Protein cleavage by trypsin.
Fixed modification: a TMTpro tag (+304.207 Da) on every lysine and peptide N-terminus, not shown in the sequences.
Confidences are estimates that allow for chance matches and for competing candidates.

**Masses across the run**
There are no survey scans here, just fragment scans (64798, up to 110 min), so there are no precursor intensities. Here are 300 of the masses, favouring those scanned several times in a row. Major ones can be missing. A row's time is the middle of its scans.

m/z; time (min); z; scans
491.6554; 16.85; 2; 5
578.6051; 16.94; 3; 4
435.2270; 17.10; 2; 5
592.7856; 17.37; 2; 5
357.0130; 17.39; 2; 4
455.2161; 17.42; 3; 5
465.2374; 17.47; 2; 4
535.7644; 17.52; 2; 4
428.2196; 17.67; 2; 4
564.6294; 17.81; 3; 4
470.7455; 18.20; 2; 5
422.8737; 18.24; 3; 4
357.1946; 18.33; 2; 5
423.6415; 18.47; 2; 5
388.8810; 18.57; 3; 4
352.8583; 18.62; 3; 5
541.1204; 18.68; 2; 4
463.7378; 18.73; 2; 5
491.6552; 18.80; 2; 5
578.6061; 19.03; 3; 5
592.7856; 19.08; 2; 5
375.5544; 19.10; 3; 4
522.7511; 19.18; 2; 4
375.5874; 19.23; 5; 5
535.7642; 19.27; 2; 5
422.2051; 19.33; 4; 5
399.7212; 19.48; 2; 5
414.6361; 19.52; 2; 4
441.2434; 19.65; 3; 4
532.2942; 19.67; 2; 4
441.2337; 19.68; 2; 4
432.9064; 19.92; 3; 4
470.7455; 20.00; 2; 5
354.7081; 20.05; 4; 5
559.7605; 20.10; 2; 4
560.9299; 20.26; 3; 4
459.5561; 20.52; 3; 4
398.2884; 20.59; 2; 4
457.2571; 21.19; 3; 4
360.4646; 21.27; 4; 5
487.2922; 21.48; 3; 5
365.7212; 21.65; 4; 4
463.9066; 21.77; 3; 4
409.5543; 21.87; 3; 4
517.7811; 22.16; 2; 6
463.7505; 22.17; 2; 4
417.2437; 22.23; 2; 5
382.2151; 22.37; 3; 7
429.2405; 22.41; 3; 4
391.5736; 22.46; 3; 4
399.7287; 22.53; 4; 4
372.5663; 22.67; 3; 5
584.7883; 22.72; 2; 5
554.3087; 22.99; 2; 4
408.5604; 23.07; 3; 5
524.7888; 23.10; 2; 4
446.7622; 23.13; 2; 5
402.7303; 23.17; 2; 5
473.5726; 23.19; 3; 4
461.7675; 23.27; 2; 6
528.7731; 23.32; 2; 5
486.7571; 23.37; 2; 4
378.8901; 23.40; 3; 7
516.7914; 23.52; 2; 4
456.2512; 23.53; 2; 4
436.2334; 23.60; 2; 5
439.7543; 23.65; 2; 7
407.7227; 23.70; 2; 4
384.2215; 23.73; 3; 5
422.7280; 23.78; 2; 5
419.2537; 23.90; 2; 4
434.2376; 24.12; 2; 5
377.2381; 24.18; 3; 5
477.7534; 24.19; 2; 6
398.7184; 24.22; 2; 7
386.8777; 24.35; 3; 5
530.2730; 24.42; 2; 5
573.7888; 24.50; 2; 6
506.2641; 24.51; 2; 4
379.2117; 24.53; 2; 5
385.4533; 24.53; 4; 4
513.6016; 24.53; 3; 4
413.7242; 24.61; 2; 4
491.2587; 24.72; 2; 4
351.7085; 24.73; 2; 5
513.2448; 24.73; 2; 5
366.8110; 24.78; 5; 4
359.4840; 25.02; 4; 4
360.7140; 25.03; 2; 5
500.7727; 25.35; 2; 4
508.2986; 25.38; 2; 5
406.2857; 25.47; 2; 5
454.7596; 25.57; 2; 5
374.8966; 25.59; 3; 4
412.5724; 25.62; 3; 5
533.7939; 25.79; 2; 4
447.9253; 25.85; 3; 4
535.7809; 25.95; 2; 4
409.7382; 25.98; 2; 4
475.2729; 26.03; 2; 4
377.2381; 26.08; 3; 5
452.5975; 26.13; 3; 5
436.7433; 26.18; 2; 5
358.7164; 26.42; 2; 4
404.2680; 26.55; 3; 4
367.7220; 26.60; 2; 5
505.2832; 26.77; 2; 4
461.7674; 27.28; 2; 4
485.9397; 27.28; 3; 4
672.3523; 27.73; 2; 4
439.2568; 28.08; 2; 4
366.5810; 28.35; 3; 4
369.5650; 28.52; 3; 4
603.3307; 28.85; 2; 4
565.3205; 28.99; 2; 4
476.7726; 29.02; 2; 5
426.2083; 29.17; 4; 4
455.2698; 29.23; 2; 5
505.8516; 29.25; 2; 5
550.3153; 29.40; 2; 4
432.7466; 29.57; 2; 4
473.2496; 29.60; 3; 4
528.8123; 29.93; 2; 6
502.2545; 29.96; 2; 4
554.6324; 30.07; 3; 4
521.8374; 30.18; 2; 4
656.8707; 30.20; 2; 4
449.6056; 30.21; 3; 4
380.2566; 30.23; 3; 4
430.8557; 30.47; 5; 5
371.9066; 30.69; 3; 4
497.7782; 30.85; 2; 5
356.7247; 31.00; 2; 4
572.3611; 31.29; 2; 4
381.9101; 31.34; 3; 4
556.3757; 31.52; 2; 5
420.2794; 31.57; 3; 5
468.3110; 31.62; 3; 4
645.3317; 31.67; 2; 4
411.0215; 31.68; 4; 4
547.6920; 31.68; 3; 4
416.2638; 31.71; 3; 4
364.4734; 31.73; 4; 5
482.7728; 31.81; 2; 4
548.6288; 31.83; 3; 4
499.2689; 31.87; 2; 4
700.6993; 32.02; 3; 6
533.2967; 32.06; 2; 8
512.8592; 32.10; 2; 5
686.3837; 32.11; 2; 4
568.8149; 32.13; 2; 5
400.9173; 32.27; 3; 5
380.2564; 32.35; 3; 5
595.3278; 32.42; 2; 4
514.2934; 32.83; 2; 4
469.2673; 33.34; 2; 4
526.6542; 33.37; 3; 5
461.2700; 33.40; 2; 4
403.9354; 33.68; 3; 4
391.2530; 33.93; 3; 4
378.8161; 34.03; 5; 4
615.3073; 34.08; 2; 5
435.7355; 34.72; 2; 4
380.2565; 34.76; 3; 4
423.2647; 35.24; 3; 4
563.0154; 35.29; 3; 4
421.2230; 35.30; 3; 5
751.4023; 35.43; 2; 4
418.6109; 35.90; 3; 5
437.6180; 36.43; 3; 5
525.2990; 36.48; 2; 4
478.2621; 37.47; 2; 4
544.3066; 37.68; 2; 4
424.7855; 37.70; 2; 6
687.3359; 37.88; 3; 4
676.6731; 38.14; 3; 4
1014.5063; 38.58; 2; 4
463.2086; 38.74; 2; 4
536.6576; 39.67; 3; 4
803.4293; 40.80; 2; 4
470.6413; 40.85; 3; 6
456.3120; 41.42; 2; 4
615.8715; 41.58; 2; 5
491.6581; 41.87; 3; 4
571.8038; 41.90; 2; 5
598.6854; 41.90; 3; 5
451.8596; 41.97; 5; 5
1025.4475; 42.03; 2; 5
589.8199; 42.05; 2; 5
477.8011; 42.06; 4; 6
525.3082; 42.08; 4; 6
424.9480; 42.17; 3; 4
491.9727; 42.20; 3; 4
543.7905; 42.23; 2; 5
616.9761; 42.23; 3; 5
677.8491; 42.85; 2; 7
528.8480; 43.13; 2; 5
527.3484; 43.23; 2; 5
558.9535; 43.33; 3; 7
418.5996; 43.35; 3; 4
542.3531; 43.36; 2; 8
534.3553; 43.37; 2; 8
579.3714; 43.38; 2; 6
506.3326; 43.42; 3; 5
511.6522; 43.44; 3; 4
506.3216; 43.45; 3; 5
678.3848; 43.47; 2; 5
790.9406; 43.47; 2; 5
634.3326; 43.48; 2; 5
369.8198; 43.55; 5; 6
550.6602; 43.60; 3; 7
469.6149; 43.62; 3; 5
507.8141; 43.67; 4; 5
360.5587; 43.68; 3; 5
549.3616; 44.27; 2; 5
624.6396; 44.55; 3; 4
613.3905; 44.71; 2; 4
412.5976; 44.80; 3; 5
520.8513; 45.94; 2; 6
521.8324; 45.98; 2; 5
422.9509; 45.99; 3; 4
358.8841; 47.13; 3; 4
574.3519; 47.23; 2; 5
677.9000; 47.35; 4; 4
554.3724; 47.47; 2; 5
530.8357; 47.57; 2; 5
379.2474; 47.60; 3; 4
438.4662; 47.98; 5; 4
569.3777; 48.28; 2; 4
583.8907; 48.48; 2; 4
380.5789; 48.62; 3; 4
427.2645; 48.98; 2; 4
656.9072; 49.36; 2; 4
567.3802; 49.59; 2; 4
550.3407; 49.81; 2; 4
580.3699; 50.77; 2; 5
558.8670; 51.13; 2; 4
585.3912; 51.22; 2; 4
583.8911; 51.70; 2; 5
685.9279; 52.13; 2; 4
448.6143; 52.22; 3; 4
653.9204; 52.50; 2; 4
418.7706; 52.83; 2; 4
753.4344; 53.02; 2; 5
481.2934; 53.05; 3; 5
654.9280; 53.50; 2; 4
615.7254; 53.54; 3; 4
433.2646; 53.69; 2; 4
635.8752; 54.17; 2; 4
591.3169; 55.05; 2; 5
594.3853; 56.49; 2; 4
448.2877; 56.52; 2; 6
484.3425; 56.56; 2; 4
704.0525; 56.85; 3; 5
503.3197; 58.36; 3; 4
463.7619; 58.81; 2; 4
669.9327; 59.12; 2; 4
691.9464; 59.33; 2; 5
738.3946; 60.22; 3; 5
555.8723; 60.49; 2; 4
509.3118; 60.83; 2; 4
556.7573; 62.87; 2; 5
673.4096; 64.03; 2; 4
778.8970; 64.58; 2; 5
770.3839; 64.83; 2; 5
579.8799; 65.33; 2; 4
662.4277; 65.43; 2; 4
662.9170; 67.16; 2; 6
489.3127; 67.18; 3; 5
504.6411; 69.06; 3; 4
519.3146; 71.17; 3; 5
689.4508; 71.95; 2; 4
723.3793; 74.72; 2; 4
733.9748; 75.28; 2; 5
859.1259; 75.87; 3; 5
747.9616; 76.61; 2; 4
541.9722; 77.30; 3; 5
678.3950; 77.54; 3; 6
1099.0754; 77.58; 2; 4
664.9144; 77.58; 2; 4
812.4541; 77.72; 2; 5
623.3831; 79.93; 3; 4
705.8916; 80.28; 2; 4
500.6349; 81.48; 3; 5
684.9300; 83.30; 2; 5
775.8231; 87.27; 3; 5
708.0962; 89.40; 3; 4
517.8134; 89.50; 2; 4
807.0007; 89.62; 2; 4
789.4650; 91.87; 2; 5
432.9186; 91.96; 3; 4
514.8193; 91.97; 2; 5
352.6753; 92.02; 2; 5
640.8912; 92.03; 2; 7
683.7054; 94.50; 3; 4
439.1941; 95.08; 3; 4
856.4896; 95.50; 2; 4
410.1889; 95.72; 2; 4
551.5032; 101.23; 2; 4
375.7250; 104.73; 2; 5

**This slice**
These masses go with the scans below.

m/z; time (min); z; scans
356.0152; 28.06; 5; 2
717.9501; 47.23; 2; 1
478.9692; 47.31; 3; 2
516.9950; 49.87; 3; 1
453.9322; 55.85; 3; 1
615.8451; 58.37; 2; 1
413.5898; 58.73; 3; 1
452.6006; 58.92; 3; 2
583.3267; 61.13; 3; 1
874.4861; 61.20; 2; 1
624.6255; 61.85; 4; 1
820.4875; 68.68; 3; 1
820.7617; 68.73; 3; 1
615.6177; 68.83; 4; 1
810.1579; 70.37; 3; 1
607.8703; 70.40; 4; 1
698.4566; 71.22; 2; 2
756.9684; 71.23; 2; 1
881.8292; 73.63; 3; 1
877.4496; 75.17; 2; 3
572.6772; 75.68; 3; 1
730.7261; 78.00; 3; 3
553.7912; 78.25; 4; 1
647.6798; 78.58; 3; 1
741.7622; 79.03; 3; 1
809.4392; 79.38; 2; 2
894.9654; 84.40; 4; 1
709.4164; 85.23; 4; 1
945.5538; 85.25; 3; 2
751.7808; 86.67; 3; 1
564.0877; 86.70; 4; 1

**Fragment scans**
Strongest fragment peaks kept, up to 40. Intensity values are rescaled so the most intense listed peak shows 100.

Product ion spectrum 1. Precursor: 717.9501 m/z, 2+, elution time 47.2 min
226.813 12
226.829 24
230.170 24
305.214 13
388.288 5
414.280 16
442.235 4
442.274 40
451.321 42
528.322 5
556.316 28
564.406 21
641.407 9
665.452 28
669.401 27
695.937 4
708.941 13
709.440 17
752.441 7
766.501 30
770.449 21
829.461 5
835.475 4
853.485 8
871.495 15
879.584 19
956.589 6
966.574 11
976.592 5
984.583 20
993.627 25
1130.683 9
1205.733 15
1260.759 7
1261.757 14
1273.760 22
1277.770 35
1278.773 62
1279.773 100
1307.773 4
Candidates: {"HNLTTLK": "99%"}
Peak assignments: y1 (451.321), y2 (564.406), y3 (665.452), y4 (766.501), y5 (879.584), y6 (993.627), b1 (442.274), b2 (556.316), b3 (669.401), b4 (770.449), b5 (871.495), b6 (984.583), y6-NH3 (976.592), b4-H2O (752.441), b5-H2O (853.485), b6-H2O (966.574), a1 (414.280), a2 (528.322), a3 (641.407), a6 (956.589), p-H2O^2 (708.941), p-NH3^2 (709.440), tag ion (305.214)

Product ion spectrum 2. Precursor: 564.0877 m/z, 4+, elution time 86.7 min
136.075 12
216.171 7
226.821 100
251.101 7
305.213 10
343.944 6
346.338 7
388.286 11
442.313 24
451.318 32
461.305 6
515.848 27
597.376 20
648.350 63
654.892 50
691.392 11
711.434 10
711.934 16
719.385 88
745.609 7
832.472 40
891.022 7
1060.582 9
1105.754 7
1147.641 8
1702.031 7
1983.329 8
Candidates: {"LDDAIIDYFKK": "99%"}
Peak assignments: y1 (451.318), y2^2 (442.313), y3^2 (515.848), y4^2 (597.376), y5^2 (654.892), y6^2 (711.434), b3 (648.350), b4 (719.385), b5 (832.472), b7 (1060.582), a4 (691.392), imm(Y) (136.075), tag ion (305.213), y6^2 13C (711.934)

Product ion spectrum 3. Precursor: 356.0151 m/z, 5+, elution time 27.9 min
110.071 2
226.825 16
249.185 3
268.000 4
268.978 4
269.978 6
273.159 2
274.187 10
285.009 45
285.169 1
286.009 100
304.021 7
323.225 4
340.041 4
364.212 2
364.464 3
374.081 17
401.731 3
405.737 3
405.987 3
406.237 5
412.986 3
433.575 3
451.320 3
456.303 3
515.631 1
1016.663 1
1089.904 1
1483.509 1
Candidates: unassigned

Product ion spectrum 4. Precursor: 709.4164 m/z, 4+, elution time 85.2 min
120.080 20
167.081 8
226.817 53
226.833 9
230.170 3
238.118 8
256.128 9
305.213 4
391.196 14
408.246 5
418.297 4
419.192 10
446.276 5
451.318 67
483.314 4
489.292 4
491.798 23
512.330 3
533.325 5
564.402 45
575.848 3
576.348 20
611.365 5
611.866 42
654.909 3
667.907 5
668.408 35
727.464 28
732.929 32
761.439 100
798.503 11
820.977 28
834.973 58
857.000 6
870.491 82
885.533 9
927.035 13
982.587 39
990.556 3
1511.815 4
Candidates: {"LDKGEALEGFAIPSAYIK": "99%"}
Peak assignments: y1 (451.318), y2 (564.402), y3 (727.464), y4 (798.503), y5 (885.533), y6 (982.587), y6^2 (491.798), b1 (418.297), b2 (533.325), b3^2 (483.314), b5^2 (576.348), b6^2 (611.866), b7^2 (668.408), b8^2 (732.929), b9^2 (761.439), b10^2 (834.973), b11^2 (870.491), b12^2 (927.035), int. PSA-H2O (238.118), int. PSA (256.128), int. PSAY (419.192), imm(F) (120.080), tag ion (305.213)

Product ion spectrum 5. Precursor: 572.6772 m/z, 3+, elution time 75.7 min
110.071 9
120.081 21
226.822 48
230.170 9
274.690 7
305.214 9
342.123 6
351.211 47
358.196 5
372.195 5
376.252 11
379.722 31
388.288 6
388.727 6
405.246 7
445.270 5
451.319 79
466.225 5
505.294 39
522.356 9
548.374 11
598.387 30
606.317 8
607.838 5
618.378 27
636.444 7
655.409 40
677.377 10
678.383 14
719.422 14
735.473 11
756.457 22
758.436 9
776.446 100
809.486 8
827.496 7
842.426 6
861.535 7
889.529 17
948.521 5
Candidates: {"AEITGLATGFK": "99%"}
Peak assignments: y1 (451.319), y2 (598.387), y3 (655.409), y4 (756.457), y5 (827.496), b1 (376.252), b2 (505.294), b3 (618.378), b4 (719.422), b5 (776.446), b6 (889.529), y5-H2O (809.486), y5-H2O^2 (405.246), b5-H2O (758.436), a6 (861.535), imm(F) (120.081), tag ion (305.214)

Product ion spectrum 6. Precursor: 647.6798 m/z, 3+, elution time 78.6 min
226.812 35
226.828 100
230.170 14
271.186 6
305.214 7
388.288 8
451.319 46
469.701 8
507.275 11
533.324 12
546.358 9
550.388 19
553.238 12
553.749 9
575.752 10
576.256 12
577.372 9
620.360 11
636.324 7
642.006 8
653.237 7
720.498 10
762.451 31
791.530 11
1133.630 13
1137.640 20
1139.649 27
Candidates: no confident match

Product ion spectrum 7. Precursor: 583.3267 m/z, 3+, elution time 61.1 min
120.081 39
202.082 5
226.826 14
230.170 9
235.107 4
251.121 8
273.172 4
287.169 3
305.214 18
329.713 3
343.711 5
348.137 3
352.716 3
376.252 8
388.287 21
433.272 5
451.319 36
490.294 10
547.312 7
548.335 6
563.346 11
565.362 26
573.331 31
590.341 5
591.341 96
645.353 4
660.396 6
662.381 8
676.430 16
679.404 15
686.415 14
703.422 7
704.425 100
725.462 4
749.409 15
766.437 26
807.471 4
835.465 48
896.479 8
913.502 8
Candidates: {"AGGTIMFSNNK": "99%"}
Peak assignments: y1 (451.319), y2 (565.362), y3 (679.404), y4 (766.437), y5 (913.502), b1 (376.252), b2 (433.272), b3 (490.294), b4 (591.341), b5 (704.425), b6 (835.465), y2-NH3 (548.335), y3-NH3 (662.381), y4-NH3 (749.409), y5-NH3 (896.479), b4-H2O (573.331), b5-H2O (686.415), a4 (563.346), a5 (676.430), a6 (807.471), int. SN (202.082), int. FS (235.107), imm(F) (120.081), tag ion (305.214)

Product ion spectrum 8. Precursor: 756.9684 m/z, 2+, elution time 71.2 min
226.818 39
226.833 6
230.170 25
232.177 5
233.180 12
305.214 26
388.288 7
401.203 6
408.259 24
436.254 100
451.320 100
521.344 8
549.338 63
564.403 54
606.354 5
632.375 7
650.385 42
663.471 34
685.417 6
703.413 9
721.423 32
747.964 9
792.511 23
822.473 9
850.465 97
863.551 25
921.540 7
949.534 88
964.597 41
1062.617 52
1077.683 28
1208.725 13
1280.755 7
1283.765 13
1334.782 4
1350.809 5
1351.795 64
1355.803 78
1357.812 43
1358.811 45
Candidates: {"MITAEVIK": "99%"}
Peak assignments: y1 (451.320), y2 (564.403), y3 (663.471), y4 (792.511), y5 (863.551), y6 (964.597), y7 (1077.683), b1 (436.254), b2 (549.338), b3 (650.385), b4 (721.423), b5 (850.465), b6 (949.534), b7 (1062.617), b3-H2O (632.375), b4-H2O (703.413), a1 (408.259), a2 (521.344), a5 (822.473), a6 (921.540), p-H2O^2 (747.964), int. TAEV (401.203), tag ion (305.214)

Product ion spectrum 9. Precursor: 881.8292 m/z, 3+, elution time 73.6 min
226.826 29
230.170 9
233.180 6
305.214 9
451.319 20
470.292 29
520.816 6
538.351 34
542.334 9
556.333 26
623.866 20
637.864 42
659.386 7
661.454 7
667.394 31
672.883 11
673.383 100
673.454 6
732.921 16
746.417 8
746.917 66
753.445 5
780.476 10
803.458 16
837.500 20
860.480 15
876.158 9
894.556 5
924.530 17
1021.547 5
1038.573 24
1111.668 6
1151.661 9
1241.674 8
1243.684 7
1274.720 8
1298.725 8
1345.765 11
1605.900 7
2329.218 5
Candidates: {"KSDTAYAFLNSGLESK": "99%"}
Peak assignments: y1 (451.319), y2 (538.351), y3 (667.394), y4 (780.476), y5 (837.500), y6 (924.530), y7 (1038.573), y8 (1151.661), y9 (1298.725), b3^2 (470.292), b4^2 (520.816), b5 (1111.668), b5^2 (556.333), b6 (1274.720), b6^2 (637.864), b7 (1345.765), b7^2 (673.383), b8^2 (746.917), b9 (1605.900), b9^2 (803.458), b10^2 (860.480), y7-NH3 (1021.547), p-NH3^3 (876.158), tag ion (305.214)

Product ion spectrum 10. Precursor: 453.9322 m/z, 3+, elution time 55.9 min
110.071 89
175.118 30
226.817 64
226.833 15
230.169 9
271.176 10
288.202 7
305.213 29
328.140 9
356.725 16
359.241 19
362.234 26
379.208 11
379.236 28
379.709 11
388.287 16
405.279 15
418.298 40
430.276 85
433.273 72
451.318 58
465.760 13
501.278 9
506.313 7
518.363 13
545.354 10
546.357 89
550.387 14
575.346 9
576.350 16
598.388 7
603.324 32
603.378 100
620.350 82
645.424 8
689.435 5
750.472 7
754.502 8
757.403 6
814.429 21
Candidates: {"GALGHW[Trp->Kynurenin]AAIR": "90%"}
Peak assignments: y1 (175.118), y2 (288.202), y3 (359.241), y4 (430.276), y5 (620.350), y6 (757.403), y6^2 (379.208), y7 (814.429), b1 (362.234), b2 (433.273), b3 (546.357), b4 (603.378), b6^2 (465.760), b7^2 (501.278), y2-NH3 (271.176), y5-NH3 (603.324), a2 (405.279), a3 (518.363), int. HW[Trp->Kynurenin] (328.140), imm(H) (110.071), tag ion (305.213)

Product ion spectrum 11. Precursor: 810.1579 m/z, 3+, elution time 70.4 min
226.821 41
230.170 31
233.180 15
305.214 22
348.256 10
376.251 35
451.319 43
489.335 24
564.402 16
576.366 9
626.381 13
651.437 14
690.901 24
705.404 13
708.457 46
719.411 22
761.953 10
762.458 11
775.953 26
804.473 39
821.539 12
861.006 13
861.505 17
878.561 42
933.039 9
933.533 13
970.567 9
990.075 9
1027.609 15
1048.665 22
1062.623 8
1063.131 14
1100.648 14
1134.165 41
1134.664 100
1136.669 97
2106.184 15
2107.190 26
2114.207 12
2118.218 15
Candidates: {"ALSENKEGLGLGSLK": "99%"}
Peak assignments: y1 (451.319), y2 (564.402), y3 (651.437), y4 (708.457), y5 (821.539), y6 (878.561), y8 (1048.665), y13^2 (970.567), b1 (376.251), b2 (489.335), b3 (576.366), b4 (705.404), b6^2 (626.381), b7^2 (690.901), b8^2 (719.411), b9^2 (775.953), b11^2 (861.006), b13^2 (933.039), a1 (348.256), tag ion (305.214), b11^2 13C (861.505), b13^2 13C (933.533)

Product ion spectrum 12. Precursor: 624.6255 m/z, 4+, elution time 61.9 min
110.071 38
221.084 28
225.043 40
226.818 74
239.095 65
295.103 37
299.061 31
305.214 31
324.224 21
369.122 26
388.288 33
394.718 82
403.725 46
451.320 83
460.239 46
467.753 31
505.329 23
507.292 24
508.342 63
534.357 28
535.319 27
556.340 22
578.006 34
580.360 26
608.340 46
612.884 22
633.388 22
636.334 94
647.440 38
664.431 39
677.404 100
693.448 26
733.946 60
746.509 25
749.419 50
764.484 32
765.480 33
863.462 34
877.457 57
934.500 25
Candidates: {"KYPGGIELHQALEK": "99%"}
Peak assignments: y1 (451.320), y2 (580.360), y3 (693.448), y4 (764.484), b5^2 (556.340), b6^2 (612.884), b7^2 (677.404), b8^2 (733.946), b9^3 (535.319), b10^3 (578.006), imm(H) (110.071), tag ion (305.214)

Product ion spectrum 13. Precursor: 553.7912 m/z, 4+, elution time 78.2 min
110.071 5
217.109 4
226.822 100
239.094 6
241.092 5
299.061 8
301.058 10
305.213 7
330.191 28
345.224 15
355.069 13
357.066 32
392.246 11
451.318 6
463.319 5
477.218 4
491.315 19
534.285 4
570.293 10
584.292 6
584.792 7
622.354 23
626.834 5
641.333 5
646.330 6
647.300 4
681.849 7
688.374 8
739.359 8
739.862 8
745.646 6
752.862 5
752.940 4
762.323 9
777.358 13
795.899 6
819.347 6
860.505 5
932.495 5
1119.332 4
Candidates: unidentified

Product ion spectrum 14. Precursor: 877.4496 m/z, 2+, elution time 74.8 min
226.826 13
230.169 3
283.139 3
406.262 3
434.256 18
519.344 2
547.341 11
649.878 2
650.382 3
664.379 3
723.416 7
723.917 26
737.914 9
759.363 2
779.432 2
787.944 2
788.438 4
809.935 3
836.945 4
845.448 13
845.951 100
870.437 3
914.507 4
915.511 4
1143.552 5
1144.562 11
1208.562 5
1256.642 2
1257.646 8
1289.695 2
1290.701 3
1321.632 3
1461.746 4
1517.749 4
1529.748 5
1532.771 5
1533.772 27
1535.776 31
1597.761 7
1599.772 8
Candidates: unidentified

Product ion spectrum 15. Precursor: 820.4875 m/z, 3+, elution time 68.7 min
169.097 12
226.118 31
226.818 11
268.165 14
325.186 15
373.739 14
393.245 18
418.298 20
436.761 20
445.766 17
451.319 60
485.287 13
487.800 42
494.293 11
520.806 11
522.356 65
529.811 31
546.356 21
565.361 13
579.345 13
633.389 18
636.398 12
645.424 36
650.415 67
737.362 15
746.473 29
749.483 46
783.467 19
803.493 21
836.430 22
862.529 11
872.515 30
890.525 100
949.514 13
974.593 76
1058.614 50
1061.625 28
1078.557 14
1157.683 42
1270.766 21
Candidates: {"IQVTGSPAVLQSPQVQAK": "99%"}
Peak assignments: y1 (451.319), y2 (522.356), y3 (650.415), y4 (749.483), y6 (974.593), y6^2 (487.800), y7 (1061.625), b1 (418.298), b2 (546.356), b3 (645.424), b4 (746.473), b5 (803.493), b6 (890.525), b8 (1058.614), b9 (1157.683), b10 (1270.766), y3-NH3 (633.389), b6-H2O (872.515), a6 (862.529), int. PA (169.097), int. PQ (226.118), int. PAV (268.165), int. PQV (325.186)
Likely also present: ESTDVLEEQDQVFANK/3 at m/z 820.76, with y2 (565.361), y3 (636.398), b4 (737.362), y4 (783.467), b5 (836.430), b6 (949.514), b7 (1078.557)

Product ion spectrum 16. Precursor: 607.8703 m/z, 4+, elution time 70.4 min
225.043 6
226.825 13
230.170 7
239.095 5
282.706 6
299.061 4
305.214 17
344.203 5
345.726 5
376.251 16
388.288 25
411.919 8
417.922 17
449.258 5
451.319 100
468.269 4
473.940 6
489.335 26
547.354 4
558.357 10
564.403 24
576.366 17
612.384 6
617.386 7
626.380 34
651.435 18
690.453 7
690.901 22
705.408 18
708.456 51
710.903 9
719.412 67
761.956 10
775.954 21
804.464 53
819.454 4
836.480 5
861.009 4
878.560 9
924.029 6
Same neutral mass as scan 11, at another charge and at about the same time. Shared peaks include scan 11's b8^2, b9^2, b11^2, y1, y2, y3, y4 and y6.
Candidates: {"ALSENKEGLGLGSLK": "99%"}
Peak assignments: y1 (451.319), y2 (564.403), y2^2 (282.706), y3 (651.435), y4 (708.456), y6 (878.560), b1 (376.251), b2 (489.335), b3 (576.366), b4 (705.408), b5 (819.454), b6^2 (626.380), b7^2 (690.901), b8^2 (719.412), b9^2 (775.954), b10^2 (804.464), b11^2 (861.009), y4-H2O^2 (345.726), b3-H2O (558.357), b8-NH3^2 (710.903), b13-H2O^2 (924.029), int. NK (547.354), tag ion (305.214)

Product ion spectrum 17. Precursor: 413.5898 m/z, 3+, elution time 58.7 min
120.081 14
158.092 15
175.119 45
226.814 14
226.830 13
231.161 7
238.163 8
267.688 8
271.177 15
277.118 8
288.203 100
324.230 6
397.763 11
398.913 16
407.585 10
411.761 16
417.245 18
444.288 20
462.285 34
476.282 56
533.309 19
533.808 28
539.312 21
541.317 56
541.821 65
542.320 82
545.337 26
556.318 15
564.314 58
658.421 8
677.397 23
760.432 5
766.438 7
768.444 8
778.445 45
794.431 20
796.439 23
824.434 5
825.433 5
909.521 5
Candidates: {"RTIFELR": "99%"}
Peak assignments: y1 (175.119), y2 (288.203), y3 (417.245), y4 (564.314), y5 (677.397), y6 (778.445), b1^2 (231.161), b4^2 (411.761), b5^2 (476.282), y1-NH3 (158.092), y2-NH3 (271.177), y6-H2O (760.432), b2-NH3 (545.337), b3-NH3 (658.421), p-H2O^3 (407.585), int. FE (277.118), imm(F) (120.081)

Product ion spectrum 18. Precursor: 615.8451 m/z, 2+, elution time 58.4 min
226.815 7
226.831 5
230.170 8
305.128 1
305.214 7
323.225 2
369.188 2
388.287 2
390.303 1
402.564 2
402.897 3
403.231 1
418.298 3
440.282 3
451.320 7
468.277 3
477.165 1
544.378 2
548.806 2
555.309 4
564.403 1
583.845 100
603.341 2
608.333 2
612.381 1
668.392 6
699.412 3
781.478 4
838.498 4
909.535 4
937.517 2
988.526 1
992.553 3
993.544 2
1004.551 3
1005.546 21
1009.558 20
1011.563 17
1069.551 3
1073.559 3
Candidates: {"YSLLGAM[Oxidation]R": "90%"}
Peak assignments: b1 (468.277), b2 (555.309), b3 (668.392), b4 (781.478), b5 (838.498), b6 (909.535), y2-NH3 (305.128), y6-CH4SO (612.381), y7-CH4SO (699.412), a1 (440.282), p-CH4SO^2 (583.845), tag ion (305.214)

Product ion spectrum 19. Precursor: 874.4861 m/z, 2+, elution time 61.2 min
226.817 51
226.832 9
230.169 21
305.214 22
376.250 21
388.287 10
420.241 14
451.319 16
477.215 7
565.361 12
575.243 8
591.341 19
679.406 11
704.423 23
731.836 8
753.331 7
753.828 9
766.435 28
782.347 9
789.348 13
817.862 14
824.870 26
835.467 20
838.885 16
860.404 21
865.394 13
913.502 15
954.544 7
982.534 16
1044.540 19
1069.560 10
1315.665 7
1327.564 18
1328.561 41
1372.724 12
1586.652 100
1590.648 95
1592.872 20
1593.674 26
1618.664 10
The same neutral mass as scan 7, at another charge and at about the same time. The peaks in common include that scan's b4, b5, b6, y1, y2, y3, y4 and y5.
Candidates: {"AGGTIMFSNNK": "99%"}
Peak assignments: y1 (451.319), y2 (565.361), y3 (679.406), y4 (766.435), y5 (913.502), y6 (1044.540), y10 (1372.724), b1 (376.250), b4 (591.341), b5 (704.423), b6 (835.467), b7 (982.534), b8 (1069.560), a7 (954.544), tag ion (305.214)

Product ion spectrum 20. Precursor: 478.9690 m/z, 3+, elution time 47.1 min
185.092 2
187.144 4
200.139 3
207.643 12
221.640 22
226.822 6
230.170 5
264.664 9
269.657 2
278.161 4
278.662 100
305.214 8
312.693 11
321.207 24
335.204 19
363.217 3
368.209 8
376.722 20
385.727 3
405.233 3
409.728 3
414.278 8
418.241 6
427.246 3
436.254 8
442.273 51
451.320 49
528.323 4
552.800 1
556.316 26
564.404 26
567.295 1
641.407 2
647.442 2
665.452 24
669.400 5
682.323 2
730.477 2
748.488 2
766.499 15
Same neutral mass as scan 1, at another charge and at about the same time. The peaks in common include that scan's b1, b2, b3, y1, y2, y3 and y4.
Candidates: {"HNLTTLK": "99%"}
Peak assignments: y1 (451.320), y2 (564.404), y3 (665.452), y4 (766.499), b1 (442.273), b1^2 (221.640), b2 (556.316), b2^2 (278.662), b3 (669.400), b3^2 (335.204), b4^2 (385.727), b5^2 (436.254), y3-H2O (647.442), y4-H2O (748.488), b2-H2O^2 (269.657), b4-H2O^2 (376.722), b5-H2O^2 (427.246), a1 (414.278), a2 (528.323), a3 (641.407), tag ion (305.214)

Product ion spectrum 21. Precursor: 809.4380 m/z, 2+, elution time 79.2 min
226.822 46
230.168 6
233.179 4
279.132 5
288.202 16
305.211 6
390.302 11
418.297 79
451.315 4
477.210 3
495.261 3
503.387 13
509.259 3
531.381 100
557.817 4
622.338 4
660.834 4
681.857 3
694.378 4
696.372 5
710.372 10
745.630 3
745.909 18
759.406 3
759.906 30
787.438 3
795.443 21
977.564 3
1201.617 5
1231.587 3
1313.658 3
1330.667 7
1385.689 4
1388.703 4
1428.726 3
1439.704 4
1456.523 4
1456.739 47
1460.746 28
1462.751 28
Candidates: unassigned

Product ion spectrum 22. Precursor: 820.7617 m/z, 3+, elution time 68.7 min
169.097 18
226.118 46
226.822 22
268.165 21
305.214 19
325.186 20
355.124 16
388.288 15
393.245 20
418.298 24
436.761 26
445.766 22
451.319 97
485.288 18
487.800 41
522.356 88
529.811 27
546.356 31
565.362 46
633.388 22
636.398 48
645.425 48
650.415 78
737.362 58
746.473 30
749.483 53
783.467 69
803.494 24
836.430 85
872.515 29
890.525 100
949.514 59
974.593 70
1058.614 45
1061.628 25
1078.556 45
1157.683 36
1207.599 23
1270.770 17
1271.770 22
Candidates: {"ESTDVLEEQDQVFANK": "99%"}
Peak assignments: y1 (451.319), y2 (565.362), y3 (636.398), y4 (783.467), b4 (737.362), b5 (836.430), b6 (949.514), b7 (1078.556), b8 (1207.599), tag ion (305.214)
Likely also present: IQVTGSPAVLQSPQVQAK/3 at m/z 820.49, with y2 (522.356), b2 (546.356), b3 (645.425), y3 (650.415), b4 (746.473), y4 (749.483), b5 (803.494), b6 (890.525), y6 (974.593), b8 (1058.614), y7 (1061.628), b9 (1157.683), b10 (1270.770)

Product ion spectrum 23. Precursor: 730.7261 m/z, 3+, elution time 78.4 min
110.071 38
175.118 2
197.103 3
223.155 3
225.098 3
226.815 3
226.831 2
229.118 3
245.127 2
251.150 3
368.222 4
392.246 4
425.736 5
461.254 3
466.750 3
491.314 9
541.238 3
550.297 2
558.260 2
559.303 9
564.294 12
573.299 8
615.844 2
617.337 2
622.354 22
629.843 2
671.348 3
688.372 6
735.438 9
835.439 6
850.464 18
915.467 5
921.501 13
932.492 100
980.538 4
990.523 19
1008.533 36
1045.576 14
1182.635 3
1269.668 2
Candidates: {"SVMIDASHLPFAQNISR": "99%"}
Peak assignments: y1 (175.118), y5 (617.337), y6 (688.372), y7 (835.439), y8 (932.492), y8^2 (466.750), y9 (1045.576), y10 (1182.635), y11 (1269.668), b1 (392.246), b2 (491.314), b3 (622.354), b4 (735.438), b5 (850.464), b6 (921.501), b7 (1008.533), b8^2 (573.299), b9^2 (629.843), y2-NH3 (245.127), y6-NH3 (671.348), y8-NH3 (915.467), b7-H2O (990.523), b8-H2O^2 (564.294), a7 (980.538), int. SH-CO (197.103), int. HL-CO (223.155), int. SH (225.098), int. ID (229.118), int. HL (251.150), imm(H) (110.071)

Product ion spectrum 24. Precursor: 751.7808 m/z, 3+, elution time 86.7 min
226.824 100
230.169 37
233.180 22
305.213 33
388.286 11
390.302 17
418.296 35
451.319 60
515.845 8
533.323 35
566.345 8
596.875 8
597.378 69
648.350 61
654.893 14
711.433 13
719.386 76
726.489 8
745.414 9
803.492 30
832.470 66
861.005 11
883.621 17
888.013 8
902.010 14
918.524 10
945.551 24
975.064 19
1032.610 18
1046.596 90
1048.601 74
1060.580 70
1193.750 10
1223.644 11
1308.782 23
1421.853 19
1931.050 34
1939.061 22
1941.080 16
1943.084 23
Same neutral mass as scan 2, in a different charge state and at about the same time. Shared peaks include scan 2's b4, b5, b7, y1, y3^2, y4^2, y5^2 and y6^2.
Candidates: {"LDDAIIDYFKK": "99%"}
Peak assignments: y1 (451.319), y2 (883.621), y3^2 (515.845), y4 (1193.750), y4^2 (597.378), y5 (1308.782), y5^2 (654.893), y6 (1421.853), y6^2 (711.433), y8^2 (803.492), y9^2 (861.005), y10^2 (918.524), b1 (418.296), b2 (533.323), b3 (648.350), b4 (719.386), b5 (832.470), b6 (945.551), b7 (1060.580), b8 (1223.644), b10^2 (902.010), a1 (390.302), tag ion (305.213)

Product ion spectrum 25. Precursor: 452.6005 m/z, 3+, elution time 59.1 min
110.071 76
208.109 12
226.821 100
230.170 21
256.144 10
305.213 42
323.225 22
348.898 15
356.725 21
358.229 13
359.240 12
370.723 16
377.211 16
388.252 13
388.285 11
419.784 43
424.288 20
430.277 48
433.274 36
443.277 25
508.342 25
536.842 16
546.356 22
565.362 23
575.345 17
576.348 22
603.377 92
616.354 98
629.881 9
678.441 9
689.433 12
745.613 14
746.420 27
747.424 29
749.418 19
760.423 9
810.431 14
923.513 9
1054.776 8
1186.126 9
Compared with scan 10, this peptide measures about 4.00 Da lighter. Recurring here: that scan's b2, b3, b4, y3 and y4. Moved by the same mass, divided by the ion's charge: scan 10's y5 to 616.354, y6^2 to 377.211, y7 to 810.431.
Candidates: {"GALGHWAAIR": "99%"}
Peak assignments: y3 (359.240), y4 (430.277), y5 (616.354), y6^2 (377.211), y7 (810.431), y8 (923.513), b2 (433.274), b3 (546.356), b4 (603.377), b5^2 (370.723), imm(H) (110.071), tag ion (305.213)

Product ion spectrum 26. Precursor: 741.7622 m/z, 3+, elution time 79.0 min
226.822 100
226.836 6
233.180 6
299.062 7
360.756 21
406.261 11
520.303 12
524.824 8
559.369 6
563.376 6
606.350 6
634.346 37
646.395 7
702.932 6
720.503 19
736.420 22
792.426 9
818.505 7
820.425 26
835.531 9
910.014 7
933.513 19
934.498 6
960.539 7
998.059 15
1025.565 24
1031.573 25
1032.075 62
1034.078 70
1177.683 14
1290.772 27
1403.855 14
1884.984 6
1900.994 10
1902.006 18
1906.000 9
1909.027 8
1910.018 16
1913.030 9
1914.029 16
Candidates: {"TNNWLLENVDKIR": "99%"}
Peak assignments: y3 (720.503), y3^2 (360.756), y4 (835.531), y6^2 (524.824), y7 (1177.683), y8 (1290.772), y9 (1403.855), b1 (406.261), b2 (520.303), b3 (634.346), b4 (820.425), b5 (933.513), y4-NH3 (818.505), a3 (606.350), a4 (792.426)

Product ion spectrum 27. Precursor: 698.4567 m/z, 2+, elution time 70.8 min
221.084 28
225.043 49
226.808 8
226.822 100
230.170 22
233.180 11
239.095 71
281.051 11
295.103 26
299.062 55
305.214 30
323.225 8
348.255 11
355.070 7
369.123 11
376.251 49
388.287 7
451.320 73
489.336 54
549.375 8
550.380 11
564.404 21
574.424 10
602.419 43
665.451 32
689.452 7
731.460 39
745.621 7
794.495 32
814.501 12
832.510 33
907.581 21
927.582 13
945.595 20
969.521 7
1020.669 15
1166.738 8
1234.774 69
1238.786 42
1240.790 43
Candidates: {"ALIETIK": "85%", "AILETLK": "10%"}
Peak assignments for the leading candidate: y1 (451.320), y2 (564.404), y3 (665.451), y4 (794.495), y5 (907.581), y6 (1020.669), b1 (376.251), b2 (489.336), b3 (602.419), b4 (731.460), b5 (832.510), b6 (945.595), b5-H2O (814.501), b6-H2O (927.582), a1 (348.255), a3 (574.424), p-H2O^2 (689.452), tag ion (305.214)

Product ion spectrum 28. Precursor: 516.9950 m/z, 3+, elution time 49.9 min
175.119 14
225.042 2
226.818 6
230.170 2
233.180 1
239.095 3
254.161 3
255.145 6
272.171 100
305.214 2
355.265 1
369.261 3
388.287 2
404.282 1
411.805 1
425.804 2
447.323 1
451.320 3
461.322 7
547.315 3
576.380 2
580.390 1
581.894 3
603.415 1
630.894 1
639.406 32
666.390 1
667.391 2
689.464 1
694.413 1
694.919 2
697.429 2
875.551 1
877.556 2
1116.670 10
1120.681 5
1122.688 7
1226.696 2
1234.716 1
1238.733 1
Candidates: {"KIALQDPR": "90%"}
Peak assignments: y1 (175.119), y2 (272.171), b1^2 (369.261), b2^2 (425.804), b3^2 (461.322), b5^2 (581.894), b6^2 (639.406), y2-H2O (254.161), y2-NH3 (255.145), b6-NH3^2 (630.894), tag ion (305.214)

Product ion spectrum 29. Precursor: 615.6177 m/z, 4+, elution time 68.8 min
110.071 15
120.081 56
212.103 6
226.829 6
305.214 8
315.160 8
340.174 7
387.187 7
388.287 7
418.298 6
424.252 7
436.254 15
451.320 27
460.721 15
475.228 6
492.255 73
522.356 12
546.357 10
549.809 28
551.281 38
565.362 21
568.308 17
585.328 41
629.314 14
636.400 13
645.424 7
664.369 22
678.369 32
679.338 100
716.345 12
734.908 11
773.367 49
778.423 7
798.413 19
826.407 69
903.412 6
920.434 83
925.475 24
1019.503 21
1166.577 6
Same neutral mass as scan 15, in a different charge state and at about the same time. Shared peaks include that scan's b1, b2, b3, y1 and y2.
Candidates: {"IQVTGSPAVLQSPQVQAK": "90%"}
Peak assignments: y1 (451.320), y2 (522.356), b1 (418.298), b2 (546.357), b3 (645.424), tag ion (305.214)
Likely also present: MDQFVFGSHPYGR/3 at m/z 615.64, with y4 (492.255), b2 (551.281), y5 (629.314), b3 (679.338), y6 (716.345), y7 (773.367), b4 (826.407), y8 (920.434), b5 (925.475), y9 (1019.503), y10 (1166.577)

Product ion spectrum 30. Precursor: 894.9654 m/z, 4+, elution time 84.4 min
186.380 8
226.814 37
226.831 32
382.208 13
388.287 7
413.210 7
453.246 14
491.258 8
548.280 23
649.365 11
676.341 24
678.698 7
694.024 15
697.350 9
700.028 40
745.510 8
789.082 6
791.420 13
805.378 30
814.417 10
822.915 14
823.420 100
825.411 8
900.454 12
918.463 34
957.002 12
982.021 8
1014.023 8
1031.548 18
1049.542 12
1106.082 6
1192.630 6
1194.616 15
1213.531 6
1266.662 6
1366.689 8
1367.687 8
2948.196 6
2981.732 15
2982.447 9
Candidates: {"TGSM[Oxidation]QEGSDKPGLNALTAYLLEQGTQSR": "99%"}
Peak assignments: y4 (491.258), y5 (548.280), y6 (676.341), y7 (805.378), y8 (918.463), y9 (1031.548), y10 (1194.616), y12 (1366.689), b4 (697.350), b5 (825.411), b9 (1213.531), b10^2 (823.420), b12^2 (900.454), b13^2 (957.002), b14^2 (1014.023), b15^2 (1049.542), b16^2 (1106.082), b10-H2O^2 (814.417), int. PGLN (382.208), int. PGLNA (453.246), y12 13C (1367.687)

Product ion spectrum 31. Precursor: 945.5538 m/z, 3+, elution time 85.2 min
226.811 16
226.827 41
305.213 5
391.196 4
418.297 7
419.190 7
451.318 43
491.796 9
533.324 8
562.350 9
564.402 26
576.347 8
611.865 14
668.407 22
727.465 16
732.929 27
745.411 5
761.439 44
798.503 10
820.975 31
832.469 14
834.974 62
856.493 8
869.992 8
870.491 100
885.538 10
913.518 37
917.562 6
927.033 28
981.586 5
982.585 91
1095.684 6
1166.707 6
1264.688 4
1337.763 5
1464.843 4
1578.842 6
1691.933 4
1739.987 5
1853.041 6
The same neutral mass as scan 4, at another charge and at about the same time. Shared peaks include that scan's b12^2, y1, y2, y3, y4, y5, y6 and y6^2.
Candidates: {"LDKGEALEGFAIPSAYIK": "99%"}
Peak assignments: y1 (451.318), y2 (564.402), y3 (727.465), y4 (798.503), y5 (885.538), y6 (982.585), y6^2 (491.796), y8 (1166.707), b1 (418.297), b2 (533.324), b5^2 (576.347), b6^2 (611.865), b7^2 (668.407), b8 (1464.843), b8^2 (732.929), b9^2 (761.439), b10^2 (834.974), b11 (1739.987), b11^2 (870.491), b12^2 (927.033), int. PSAY (419.190), tag ion (305.213)

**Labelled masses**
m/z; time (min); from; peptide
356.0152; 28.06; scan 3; not assigned
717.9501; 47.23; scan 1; HNLTTLK
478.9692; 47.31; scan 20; HNLTTLK
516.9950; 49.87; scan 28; KIALQDPR
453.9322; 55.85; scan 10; GALGHW[Trp->Kynurenin]AAIR
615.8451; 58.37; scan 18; YSLLGAM[Oxidation]R
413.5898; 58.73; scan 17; RTIFELR
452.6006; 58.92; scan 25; GALGHWAAIR
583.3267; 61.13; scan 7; AGGTIMFSNNK
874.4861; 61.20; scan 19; AGGTIMFSNNK
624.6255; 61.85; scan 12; KYPGGIELHQALEK
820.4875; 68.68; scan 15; IQVTGSPAVLQSPQVQAK
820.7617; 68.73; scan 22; ESTDVLEEQDQVFANK
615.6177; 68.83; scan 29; IQVTGSPAVLQSPQVQAK
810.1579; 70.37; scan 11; ALSENKEGLGLGSLK
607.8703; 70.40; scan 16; ALSENKEGLGLGSLK
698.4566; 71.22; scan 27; ALIETIK
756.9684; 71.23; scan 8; MITAEVIK
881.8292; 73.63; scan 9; KSDTAYAFLNSGLESK
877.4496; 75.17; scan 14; not assigned
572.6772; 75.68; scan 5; AEITGLATGFK
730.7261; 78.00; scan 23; SVMIDASHLPFAQNISR
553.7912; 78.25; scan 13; not assigned
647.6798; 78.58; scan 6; not assigned
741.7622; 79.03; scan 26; TNNWLLENVDKIR
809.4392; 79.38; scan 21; not assigned
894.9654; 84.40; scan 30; TGSM[Oxidation]QEGSDKPGLNALTAYLLEQGTQSR
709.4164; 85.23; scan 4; LDKGEALEGFAIPSAYIK
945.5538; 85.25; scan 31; LDKGEALEGFAIPSAYIK
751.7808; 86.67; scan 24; LDDAIIDYFKK
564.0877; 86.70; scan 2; LDDAIIDYFKK